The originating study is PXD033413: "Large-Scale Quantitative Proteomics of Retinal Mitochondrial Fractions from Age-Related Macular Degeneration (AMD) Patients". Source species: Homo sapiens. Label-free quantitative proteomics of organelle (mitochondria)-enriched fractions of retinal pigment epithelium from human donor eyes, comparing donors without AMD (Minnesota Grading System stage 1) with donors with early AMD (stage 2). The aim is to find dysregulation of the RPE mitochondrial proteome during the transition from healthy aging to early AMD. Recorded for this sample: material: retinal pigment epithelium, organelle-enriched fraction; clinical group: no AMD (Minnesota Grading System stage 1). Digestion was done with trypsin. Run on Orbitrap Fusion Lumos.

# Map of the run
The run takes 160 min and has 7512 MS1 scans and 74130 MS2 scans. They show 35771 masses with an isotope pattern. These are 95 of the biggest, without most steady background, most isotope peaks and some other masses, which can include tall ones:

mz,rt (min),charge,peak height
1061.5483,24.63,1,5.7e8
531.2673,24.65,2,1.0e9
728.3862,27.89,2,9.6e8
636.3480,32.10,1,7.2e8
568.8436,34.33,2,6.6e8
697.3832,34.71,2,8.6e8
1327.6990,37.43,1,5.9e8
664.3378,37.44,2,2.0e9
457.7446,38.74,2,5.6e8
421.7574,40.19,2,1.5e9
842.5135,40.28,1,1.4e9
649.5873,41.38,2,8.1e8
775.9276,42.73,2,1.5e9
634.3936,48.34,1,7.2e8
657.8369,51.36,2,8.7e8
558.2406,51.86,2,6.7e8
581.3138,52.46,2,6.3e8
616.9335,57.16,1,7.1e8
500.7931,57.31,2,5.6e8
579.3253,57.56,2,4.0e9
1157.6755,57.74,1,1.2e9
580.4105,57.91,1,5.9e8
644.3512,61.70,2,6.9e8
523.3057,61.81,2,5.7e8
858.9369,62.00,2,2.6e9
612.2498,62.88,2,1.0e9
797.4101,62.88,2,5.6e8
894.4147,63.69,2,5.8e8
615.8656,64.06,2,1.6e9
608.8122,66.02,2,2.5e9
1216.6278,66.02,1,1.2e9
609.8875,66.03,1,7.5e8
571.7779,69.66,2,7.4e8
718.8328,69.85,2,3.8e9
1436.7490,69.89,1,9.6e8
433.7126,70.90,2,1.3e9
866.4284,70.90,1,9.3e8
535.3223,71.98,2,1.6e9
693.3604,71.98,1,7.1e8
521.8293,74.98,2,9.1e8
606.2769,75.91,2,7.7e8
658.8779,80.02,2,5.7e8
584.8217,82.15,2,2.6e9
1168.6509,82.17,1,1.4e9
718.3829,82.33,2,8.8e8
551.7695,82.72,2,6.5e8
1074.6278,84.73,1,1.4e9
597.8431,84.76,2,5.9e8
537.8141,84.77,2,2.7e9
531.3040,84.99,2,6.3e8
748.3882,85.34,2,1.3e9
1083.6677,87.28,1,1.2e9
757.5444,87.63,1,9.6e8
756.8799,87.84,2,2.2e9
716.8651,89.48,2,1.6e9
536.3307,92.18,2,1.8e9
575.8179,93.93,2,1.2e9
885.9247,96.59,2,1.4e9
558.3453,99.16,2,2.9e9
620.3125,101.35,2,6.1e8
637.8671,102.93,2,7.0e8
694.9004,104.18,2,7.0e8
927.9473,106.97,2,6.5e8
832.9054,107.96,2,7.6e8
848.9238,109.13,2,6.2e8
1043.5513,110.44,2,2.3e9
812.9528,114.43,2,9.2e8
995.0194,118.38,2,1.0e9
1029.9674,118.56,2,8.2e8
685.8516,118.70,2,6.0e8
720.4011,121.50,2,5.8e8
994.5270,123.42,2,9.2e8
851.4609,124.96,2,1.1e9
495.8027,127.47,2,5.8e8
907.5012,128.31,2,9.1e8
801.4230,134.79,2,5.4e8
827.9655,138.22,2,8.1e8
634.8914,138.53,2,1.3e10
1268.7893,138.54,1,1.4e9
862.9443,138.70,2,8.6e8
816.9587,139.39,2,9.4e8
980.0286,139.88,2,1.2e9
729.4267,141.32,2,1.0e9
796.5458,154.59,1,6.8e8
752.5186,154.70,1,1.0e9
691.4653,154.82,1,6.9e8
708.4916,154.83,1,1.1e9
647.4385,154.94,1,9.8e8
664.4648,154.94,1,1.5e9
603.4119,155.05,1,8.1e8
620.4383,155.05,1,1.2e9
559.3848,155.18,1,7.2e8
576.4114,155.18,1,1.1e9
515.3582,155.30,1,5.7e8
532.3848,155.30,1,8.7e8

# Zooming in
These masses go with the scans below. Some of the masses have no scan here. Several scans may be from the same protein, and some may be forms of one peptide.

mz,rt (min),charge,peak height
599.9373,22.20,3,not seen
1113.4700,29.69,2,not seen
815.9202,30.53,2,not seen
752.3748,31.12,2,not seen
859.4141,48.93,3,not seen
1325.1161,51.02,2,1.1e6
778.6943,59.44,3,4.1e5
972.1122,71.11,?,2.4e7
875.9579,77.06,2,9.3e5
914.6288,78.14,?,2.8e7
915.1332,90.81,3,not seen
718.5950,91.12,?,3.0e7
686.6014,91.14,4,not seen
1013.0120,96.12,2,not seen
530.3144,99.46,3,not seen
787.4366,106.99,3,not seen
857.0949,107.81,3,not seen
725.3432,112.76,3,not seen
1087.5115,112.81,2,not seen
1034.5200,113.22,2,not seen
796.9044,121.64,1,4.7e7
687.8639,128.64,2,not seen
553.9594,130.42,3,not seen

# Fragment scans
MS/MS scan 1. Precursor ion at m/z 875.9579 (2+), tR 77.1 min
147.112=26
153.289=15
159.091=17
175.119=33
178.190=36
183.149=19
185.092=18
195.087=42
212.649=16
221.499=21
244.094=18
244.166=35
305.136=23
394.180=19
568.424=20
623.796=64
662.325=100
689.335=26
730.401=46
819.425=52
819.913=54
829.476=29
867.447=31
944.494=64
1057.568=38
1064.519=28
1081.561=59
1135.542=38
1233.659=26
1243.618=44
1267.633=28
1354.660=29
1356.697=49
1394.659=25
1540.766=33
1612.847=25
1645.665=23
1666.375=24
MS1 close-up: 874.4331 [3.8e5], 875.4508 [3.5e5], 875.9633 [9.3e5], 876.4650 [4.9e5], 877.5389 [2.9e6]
Fragment ions: y1 147.112, W immonium 159.091, a2 183.149, y7 730.401, y15++ 819.425, y8 829.476, parent-NH3++ 867.447, y9 944.494, y10-NH3 1064.519, y10 1081.561, b11 1135.542, y11 1267.633, y12 1354.660, y14 1540.766
ID: IPSVSWHDVGGLQEVK (confidence 99%)

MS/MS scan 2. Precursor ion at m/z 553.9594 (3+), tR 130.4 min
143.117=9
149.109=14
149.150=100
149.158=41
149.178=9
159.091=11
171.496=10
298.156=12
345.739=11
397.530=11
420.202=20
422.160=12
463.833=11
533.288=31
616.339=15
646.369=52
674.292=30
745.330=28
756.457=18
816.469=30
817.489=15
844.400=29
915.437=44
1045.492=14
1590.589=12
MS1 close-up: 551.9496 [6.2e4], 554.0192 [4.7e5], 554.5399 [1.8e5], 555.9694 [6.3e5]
Fragment ions: y3 420.202, y4 533.288, y5 646.369, b5 674.292, b6 745.330, y7 816.469, b7 844.400, b8 915.437
ID: ERLC[Carbamidomethyl]DAVAVLLNMR (confidence 99%)

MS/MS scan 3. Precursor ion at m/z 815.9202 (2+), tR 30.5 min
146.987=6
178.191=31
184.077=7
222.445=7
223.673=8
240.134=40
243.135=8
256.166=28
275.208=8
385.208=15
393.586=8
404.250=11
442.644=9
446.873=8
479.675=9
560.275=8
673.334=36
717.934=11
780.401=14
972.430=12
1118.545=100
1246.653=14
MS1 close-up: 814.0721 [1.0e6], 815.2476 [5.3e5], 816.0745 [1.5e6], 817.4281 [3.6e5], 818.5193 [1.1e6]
Fragment ions: internal LE 243.135, b3 256.166, y2 275.208, b4 385.208, y3 404.250, y13++ 780.401, y9 1118.545
ID: AALEKPMDLEEEKK (confidence 90%)

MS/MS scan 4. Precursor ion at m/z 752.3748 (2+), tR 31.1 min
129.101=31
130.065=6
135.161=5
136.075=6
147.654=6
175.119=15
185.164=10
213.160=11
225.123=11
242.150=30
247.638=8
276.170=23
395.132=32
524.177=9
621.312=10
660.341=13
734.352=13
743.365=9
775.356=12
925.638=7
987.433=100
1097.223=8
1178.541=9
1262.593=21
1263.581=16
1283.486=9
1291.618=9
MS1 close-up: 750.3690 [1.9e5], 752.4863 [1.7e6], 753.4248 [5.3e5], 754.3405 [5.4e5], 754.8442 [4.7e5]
Fragment ions: y1 175.119, b2-NH3 225.123, b2 242.150, internal FK 276.170, parent-H2O++ 743.365, y7 775.356, y9 987.433, y11 1262.593
ID: IQFKPDDGTTPER (confidence 90%)

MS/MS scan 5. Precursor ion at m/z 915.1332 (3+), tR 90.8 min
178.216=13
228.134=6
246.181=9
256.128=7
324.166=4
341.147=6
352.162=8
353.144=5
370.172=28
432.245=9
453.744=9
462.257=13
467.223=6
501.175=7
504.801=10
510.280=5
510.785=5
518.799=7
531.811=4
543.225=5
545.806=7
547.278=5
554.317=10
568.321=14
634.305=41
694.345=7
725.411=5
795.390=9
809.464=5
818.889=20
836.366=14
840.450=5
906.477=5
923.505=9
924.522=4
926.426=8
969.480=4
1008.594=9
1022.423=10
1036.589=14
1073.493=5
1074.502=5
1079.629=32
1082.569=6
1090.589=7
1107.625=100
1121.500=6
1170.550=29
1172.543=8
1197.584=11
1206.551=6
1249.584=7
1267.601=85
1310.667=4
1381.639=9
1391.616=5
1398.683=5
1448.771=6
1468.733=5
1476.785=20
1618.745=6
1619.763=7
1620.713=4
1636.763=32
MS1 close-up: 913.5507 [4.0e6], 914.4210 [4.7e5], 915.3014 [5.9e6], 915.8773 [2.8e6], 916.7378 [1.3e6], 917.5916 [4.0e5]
Fragment ions: internal NL 228.134, y2 246.181, internal PGT 256.128, internal PGTN 370.172, y4 432.245, b8-NH3++ 453.744, b8++ 462.257, internal PGTNP 467.223, b9-NH3++ 510.280, b9-NH3++ isotope 510.785, b9++ 518.799, b10-NH3++ 545.806, y5 547.278, b10++ 554.317, b5 568.321, y11++ 634.305, y6 694.345, y7 795.390, b7 809.464, y15++ 818.889, b8-NH3 906.477, b8 923.505, y8 926.426, a9 1008.594, b9 1036.589, y9 1073.493, y9 isotope 1074.502, a10 1079.629, b10-NH3 1090.589, b10 1107.625, y10 1170.550, y11-H2O 1249.584, y11 1267.601, y12 1381.639, b14 1476.785, y15-H2O 1618.745, y15-NH3 1619.763, y15 1636.763
ID: RKPADLQNLAPGTNPPFMTFDGEVK (confidence 99%)

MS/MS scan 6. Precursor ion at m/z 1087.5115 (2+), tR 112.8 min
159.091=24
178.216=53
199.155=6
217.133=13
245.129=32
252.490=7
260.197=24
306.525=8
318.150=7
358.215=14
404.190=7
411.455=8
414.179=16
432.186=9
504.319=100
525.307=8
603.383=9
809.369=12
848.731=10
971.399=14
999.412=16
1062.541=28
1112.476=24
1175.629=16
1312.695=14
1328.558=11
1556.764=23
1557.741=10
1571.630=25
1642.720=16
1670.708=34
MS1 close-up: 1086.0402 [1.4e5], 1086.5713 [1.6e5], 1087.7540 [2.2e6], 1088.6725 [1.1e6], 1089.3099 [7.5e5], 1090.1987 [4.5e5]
Fragment ions: W immonium 159.091, internal PF-CO 217.133, internal PF 245.129, y2 260.197, internal PFI 358.215, a4 404.190, b4-H2O 414.179, b4 432.186, y4 504.319, y5 603.383, a8 971.399, b8 999.412, y9 1062.541, b9 1112.476, y10 1175.629, y11 1312.695, b11 1328.558, y13 1556.764, b13 1571.630, a14 1642.720, b14 1670.708
ID: SGTWWDEHLSEENVPFIK (confidence 99%)

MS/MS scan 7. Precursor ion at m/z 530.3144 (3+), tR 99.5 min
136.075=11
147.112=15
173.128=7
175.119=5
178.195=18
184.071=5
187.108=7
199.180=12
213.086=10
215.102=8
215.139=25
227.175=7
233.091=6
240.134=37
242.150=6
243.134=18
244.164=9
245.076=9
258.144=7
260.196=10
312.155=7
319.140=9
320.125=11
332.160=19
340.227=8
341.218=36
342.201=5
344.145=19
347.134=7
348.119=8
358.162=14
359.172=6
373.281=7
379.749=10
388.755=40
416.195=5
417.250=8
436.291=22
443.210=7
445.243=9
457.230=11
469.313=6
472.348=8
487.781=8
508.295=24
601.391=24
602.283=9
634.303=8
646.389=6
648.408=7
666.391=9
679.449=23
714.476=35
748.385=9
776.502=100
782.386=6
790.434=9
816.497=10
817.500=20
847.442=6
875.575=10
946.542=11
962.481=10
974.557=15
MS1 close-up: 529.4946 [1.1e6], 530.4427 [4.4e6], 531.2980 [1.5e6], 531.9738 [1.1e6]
Fragment ions: y1 147.112, b3-H2O 240.134, y2 244.164, b3 258.144, y6++ 340.227, y3 341.218, internal EDV 344.145, internal LED 358.162, y7++ 388.755, internal PPIK 436.291, internal EDVV 443.210, internal LEDV 457.230, y4 469.313, y6 679.449, y7 776.502, y8 875.575
ID: GSLLEDVVPPIKPPK (confidence 99%)

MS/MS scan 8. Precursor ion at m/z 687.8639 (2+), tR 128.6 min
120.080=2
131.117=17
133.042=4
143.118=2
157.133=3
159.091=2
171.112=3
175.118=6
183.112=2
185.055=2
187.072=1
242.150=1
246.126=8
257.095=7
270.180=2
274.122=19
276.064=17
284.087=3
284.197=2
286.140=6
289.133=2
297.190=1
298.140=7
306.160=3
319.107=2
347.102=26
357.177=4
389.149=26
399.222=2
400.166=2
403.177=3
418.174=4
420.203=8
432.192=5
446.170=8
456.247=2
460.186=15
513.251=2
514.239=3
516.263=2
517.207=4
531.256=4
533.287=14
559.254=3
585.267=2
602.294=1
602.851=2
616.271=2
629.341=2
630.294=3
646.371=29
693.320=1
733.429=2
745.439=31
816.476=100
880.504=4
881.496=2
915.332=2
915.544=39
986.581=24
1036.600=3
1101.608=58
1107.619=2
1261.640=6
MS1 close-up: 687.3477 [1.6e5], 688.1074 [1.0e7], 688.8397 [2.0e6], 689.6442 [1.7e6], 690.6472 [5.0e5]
Relative to scan 2, the neutral mass is about 285.14 Da lighter. The peaks in common include that scan's y3, y4, y5 and y7. Shifted by that mass: that scan's b5 to 389.149 (b3 here), b6 to 460.186 (b4 here), b7 to 559.254 (b5 here), b8 to 630.294 (b6 here).
Fragment ions: C(cam) immonium 133.042, internal AV-CO 143.118, internal AV 171.112, y1 175.118, internal DA 187.072, internal AVA 242.150, a2 246.126, internal VAV 270.180, b2 274.122, internal C[Carbamidomethyl]D 276.064, internal AVL 284.197, internal DAV 286.140, y2-NH3 289.133, y2 306.160, internal C[Carbamidomethyl]DA 347.102, internal DAVA 357.177, b3 389.149, y3-NH3 403.177, y3 420.203, a4 432.192, internal C[Carbamidomethyl]DAV 446.170, b4 460.186, y4-NH3 516.263, a5 531.256, y4 533.287, b5 559.254, a6 602.294, y5-NH3 629.341, b6 630.294, y5 646.371, y6 745.439, y7 816.476, y8 915.544, y9 986.581, y10 1101.608, y11 1261.640
ID: LC[Carbamidomethyl]DAVAVLLNMR (confidence 99%)

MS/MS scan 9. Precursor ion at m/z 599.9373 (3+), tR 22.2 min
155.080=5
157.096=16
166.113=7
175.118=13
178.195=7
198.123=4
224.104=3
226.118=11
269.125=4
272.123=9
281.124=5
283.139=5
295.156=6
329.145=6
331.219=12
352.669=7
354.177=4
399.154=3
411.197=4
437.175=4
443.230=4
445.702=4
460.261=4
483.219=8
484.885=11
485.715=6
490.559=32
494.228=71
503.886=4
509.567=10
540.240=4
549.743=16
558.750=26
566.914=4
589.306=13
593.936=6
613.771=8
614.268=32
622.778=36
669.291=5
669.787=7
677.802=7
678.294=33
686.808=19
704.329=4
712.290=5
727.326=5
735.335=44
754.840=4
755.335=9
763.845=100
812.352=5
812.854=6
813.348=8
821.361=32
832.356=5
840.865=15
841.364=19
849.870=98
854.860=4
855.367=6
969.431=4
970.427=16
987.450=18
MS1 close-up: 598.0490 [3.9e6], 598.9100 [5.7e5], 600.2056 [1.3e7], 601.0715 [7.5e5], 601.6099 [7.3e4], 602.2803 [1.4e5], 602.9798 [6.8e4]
Fragment ions: internal GP 155.080, b2 157.096, y2++ 166.113, y1 175.118, internal PQ-CO 198.123, internal PQ 226.118, b3 272.123, internal GPQ 283.139, y4++ 295.156, b4 329.145, y2 331.219, y5++ 352.669, internal PQQ 354.177, internal PGED 399.154, internal GPQQ 411.197, y7++ 445.702, y3 460.261, internal PQQE 483.219, y8-NH3++ 485.715, y8++ 494.228, y13+++ 509.567, y9-H2O++ 549.743, y9++ 558.750, y15+++ 566.914, y4 589.306, parent-H2O+++ 593.936, y10-H2O++ 613.771, y10-NH3++ 614.268, y10++ 622.778, y11-H2O++ 677.802, y11-NH3++ 678.294, y11++ 686.808, y5 704.329, y12++ 735.335, y13-H2O++ 754.840, y13-NH3++ 755.335, y13++ 763.845, b15++ 812.352, b15++ isotope 812.854, y14++ 821.361, y15-H2O++ 840.865, y15-NH3++ 841.364, y15++ 849.870, y8-H2O 969.431, y8-NH3 970.427, y8 987.450
ID: VGDGPQQEPGEDEERR (confidence 99%)

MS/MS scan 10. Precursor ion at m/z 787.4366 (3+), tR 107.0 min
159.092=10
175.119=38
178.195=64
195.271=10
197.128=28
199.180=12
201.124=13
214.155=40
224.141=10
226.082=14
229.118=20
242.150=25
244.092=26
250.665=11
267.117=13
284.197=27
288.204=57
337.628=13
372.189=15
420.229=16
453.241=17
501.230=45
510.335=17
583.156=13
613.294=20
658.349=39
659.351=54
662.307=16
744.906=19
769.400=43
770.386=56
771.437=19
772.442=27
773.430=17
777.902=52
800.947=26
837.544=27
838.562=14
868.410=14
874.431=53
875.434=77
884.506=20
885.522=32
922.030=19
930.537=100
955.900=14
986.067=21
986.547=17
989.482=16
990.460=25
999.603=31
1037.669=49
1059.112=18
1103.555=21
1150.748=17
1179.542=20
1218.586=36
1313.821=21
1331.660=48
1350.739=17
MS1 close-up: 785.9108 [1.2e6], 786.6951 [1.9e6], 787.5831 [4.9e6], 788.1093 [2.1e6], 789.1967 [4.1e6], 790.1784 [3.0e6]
Fragment ions: b2-H2O 226.082, b2 244.092, b3 372.189, b4 501.230, y4 510.335, y7 837.544, y16-NH3++ 922.030, y16++ 930.537, y17-H2O++ 986.067, y17-NH3++ 986.547, y9 1037.669, y18++ 1059.112, y10 1150.748, y11 1313.821
ID: DQKEPPSHQYLSLTLLHLLK (confidence 90%)

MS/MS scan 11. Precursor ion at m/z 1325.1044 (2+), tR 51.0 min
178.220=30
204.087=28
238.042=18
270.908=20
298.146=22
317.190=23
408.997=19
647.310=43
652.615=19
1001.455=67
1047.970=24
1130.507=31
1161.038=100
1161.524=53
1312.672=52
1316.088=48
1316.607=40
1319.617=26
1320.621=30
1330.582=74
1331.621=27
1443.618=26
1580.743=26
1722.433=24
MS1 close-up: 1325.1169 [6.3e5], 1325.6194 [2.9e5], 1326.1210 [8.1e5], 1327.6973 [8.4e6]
Fragment ions: y3 317.190, y7 647.310, y11 1001.455, y21++ 1047.970, y12 1130.507, y23++ 1161.038, parent-H2O++ 1316.088, parent-NH3++ 1316.607, b13 1319.617, b13 isotope 1320.621, y14 1330.582, y16 1580.743
ID: GAAEPEAQLSN[Deamidated]HLAEEGPAEGSGEAAR (confidence 85%); alternatively GAAEPEAQ[Deamidated]LSNHLAEEGPAEGSGEAAR (confidence 5%)
Same sequence; the site is what is uncertain.

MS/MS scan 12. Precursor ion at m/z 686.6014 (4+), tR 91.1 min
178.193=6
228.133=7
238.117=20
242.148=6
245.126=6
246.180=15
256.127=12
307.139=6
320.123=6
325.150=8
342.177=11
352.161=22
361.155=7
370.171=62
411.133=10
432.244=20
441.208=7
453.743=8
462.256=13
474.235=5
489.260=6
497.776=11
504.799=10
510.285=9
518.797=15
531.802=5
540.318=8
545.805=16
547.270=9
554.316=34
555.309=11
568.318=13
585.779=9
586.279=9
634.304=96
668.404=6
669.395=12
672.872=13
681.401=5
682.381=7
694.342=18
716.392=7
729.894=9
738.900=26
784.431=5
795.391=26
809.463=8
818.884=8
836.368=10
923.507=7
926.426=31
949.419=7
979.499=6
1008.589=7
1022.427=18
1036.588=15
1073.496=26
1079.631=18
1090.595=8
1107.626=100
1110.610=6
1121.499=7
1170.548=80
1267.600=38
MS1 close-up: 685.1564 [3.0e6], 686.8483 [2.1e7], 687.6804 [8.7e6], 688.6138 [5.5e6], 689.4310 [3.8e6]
The same neutral mass as scan 5, at another charge and at about the same time. The peaks in common include that scan's y6, y7, y8, y9, y10, y11, y11++ and y15++.
Fragment ions: internal NL 228.133, internal PGT-H2O 238.117, internal LQ 242.148, internal PF 245.126, y2 246.180, internal PGT 256.127, internal FDG 320.123, internal PGTN 370.171, y4 432.244, b8-NH3++ 453.743, b8++ 462.256, b9-NH3++ 510.285, b9++ 518.797, b10-NH3++ 545.805, y5 547.270, b10++ 554.316, b5 568.318, y10++ 585.779, y10++ isotope 586.279, y11++ 634.304, b13-H2O++ 672.872, b6 681.401, y6 694.342, b14-H2O++ 729.894, b14++ 738.900, y7 795.391, b7 809.463, y15++ 818.884, b8 923.507, y8 926.426, a9 1008.589, b9 1036.588, y9 1073.496, a10 1079.631, b10-NH3 1090.595, b10 1107.626, y10 1170.548, y11 1267.600
ID: RKPADLQNLAPGTNPPFMTFDGEVK (confidence 99%)

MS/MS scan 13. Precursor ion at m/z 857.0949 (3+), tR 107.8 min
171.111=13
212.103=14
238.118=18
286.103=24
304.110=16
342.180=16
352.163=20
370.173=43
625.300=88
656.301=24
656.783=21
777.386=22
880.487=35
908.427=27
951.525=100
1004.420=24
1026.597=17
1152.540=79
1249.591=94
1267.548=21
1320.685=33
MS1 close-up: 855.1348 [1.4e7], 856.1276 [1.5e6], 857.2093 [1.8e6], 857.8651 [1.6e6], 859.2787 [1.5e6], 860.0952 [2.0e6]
Fragment ions: internal NP 212.103, internal PPF 342.180, internal PGTN 370.173, y11++ 625.300, b8 880.487, y8 908.427, b9 951.525, y10 1152.540, y11 1249.591, b13 1320.685
ID: KPADLQNLAPGTNPPFMTFD[Dehydrated]GEVK (confidence 20%); alternatively KPADLQNLAPGTNPPFMT[Dehydrated]FDGEVK (confidence 15%); alternatively KPADLQNLAPGTNPPFMTFDGE[Dehydrated]VK (confidence 5%)
Same sequence; the site is what is uncertain.

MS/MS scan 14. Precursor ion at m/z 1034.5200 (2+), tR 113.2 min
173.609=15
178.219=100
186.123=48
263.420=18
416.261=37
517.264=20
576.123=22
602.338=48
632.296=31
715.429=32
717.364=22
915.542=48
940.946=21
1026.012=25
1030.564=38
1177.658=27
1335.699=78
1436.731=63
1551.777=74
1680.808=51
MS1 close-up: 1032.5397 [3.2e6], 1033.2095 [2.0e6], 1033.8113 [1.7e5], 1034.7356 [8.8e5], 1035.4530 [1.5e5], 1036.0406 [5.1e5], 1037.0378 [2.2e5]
Fragment ions: internal GK 186.123, y4 416.261, b5 517.264, y5 602.338, b6 632.296, y6 715.429, y8 915.542, parent-NH3++ 1026.012, y9 1030.564, y10 1177.658, y12 1335.699, y13 1436.731, y14 1551.777, y15 1680.808
ID: TTGKEDTGTFDTVLWAIGR (confidence 99%)

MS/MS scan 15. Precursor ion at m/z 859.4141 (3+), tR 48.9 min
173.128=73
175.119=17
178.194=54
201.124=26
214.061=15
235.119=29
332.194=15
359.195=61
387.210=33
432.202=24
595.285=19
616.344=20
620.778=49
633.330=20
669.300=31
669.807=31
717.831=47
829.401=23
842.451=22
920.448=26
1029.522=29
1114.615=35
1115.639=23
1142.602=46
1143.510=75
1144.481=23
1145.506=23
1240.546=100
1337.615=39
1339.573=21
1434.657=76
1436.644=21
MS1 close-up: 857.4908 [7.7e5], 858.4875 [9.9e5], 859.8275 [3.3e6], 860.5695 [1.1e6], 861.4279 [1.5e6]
Fragment ions: a2 173.128, y1 175.119, b2 201.124, internal HP 235.119, y3 432.202, y10++ 620.778, y11++ 669.300, y11++ isotope 669.807, y12++ 717.831, b9 1029.522, a10 1114.615, b10 1142.602, y9 1143.510, y10 1240.546, y11 1337.615, y12 1434.657
ID: TVTIENHPHLPPPPMC[Carbamidomethyl]SVHPC[Carbamidomethyl]R (confidence 90%)

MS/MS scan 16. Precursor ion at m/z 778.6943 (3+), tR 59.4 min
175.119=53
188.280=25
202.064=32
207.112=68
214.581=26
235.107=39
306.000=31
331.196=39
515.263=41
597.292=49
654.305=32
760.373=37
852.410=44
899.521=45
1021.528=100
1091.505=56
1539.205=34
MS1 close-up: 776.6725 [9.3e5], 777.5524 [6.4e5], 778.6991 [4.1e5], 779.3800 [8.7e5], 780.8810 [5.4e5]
Fragment ions: y1 175.119, a2 207.112, b2 235.107, y5 597.292, y9 1021.528
ID: FSSFYSQSQNHPVLDMGPHR (confidence 60%)

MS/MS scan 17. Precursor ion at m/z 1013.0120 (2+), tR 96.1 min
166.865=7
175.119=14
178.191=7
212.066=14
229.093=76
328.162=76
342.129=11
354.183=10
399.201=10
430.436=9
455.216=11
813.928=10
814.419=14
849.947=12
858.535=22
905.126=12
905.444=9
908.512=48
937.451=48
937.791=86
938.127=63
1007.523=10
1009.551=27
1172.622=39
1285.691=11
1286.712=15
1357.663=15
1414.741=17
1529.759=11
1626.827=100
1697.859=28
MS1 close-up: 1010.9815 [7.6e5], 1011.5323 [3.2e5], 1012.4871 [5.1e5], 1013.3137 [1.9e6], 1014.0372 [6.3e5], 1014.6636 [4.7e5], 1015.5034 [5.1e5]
Fragment ions: y1 175.119, b2-NH3 212.066, b2 229.093, b3 328.162, internal PDE 342.129, b4 399.201, internal PDEL 455.216, y13++ 813.928, y7 908.512, y8 1009.551, y9 1172.622, y10 1285.691, y11 1414.741, y12 1529.759, y13 1626.827, y14 1697.859
ID: NNVAPDELYTPHSWLLR (confidence 99%)

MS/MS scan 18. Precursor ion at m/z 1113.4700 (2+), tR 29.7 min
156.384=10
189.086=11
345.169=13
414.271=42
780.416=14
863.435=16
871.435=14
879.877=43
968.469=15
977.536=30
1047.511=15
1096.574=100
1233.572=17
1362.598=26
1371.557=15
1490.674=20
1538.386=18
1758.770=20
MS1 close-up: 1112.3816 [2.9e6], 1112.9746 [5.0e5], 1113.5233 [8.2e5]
Fragment ions: y4 414.271, y11 1047.511, y13 1233.572, y14 1362.598, y15 1490.674
ID: SGSEDEMKEADESTGSGDGPIK (confidence 60%)

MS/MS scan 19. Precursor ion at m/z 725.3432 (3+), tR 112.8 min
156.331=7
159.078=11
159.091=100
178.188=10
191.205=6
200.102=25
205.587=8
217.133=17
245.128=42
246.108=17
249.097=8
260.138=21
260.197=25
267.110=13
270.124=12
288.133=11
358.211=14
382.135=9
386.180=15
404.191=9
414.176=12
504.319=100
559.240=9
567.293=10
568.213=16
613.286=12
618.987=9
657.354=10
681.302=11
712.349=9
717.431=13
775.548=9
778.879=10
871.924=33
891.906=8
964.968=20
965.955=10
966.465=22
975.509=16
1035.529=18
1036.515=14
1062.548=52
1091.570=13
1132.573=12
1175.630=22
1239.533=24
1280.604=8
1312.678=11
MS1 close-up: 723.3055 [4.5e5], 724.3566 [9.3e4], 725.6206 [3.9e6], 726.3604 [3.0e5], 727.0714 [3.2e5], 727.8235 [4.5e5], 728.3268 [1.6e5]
The same neutral mass as scan 6, at another charge and at about the same time. The peaks in common include scan 6's y2, y4, y9, y10 and y11.
Fragment ions: internal GT 159.078, W immonium 159.091, internal PF-CO 217.133, internal PF 245.128, b3 246.108, internal EH-H2O 249.097, internal TW-CO 260.138, y2 260.197, internal EH 267.110, internal TW-H2O 270.124, internal TW 288.133, internal PFI 358.211, internal DEH 382.135, b4-H2O 414.176, y4 504.319, internal WDEH 568.213, y6 717.431, y13++ 778.879, y14++ 871.924, y15++ 964.968, y8 975.509, y9 1062.548, y10 1175.630, y11 1312.678
ID: SGTWWDEHLSEENVPFIK (confidence 99%)

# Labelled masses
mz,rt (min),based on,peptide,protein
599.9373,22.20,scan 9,VGDGPQQEPGEDEERR,CLIC6
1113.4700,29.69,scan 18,SGSEDEMKEADESTGSGDGPIK (uncertain),"CLGN, if the peptide is right"
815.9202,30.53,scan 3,AALEKPMDLEEEKK,CLGN
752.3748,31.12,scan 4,IQFKPDDGTTPER,FUBP1
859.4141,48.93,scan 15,TVTIENHPHLPPPPMC[Carbamidomethyl]SVHPC[Carbamidomethyl]R,ATG3
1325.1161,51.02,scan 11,GAAEPEAQLSN[Deamidated]HLAEEGPAEGSGEAAR (site uncertain),CLIC6
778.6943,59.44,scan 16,FSSFYSQSQNHPVLDMGPHR (uncertain),"CUL9, if the peptide is right"
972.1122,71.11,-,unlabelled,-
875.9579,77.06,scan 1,IPSVSWHDVGGLQEVK,PEX6
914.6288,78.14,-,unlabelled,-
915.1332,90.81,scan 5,RKPADLQNLAPGTNPPFMTFDGEVK,CLIC6
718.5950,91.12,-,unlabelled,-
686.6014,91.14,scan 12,RKPADLQNLAPGTNPPFMTFDGEVK,CLIC6
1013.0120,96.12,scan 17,NNVAPDELYTPHSWLLR,LSS
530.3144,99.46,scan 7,GSLLEDVVPPIKPPK,CLGN
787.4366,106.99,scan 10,DQKEPPSHQYLSLTLLHLLK,USP30
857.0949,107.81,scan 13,KPADLQNLAPGTNPPFMTFD[Dehydrated]GEVK (only a guess),"CLIC6, if the peptide is right"
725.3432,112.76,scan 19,SGTWWDEHLSEENVPFIK,MRPL3
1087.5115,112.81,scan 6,SGTWWDEHLSEENVPFIK,MRPL3
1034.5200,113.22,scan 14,TTGKEDTGTFDTVLWAIGR,TXNRD2
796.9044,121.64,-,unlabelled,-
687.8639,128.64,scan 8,LC[Carbamidomethyl]DAVAVLLNMR,LSS
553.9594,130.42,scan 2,ERLC[Carbamidomethyl]DAVAVLLNMR,LSS

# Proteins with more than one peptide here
- Scans 2, 8 and 17: 3 peptides of Lanosterol synthase (LSS, P48449). These scans cover residues 278-294 and 481-494 of its 732 residues.
- Scans 3 and 7: 2 peptides of Calmegin (CLGN, O14967). These scans cover residues 251-265 and 528-541 of its 610 residues. Scan 18 may belong here too.
- Scans 5, 9, 11 and 12: 3 peptides of Chloride intracellular channel protein 6 (CLIC6, Q96NY7). These scans cover residues 359-374, 405-431 and 513-537 of its 704 residues. Scan 13 may belong here too.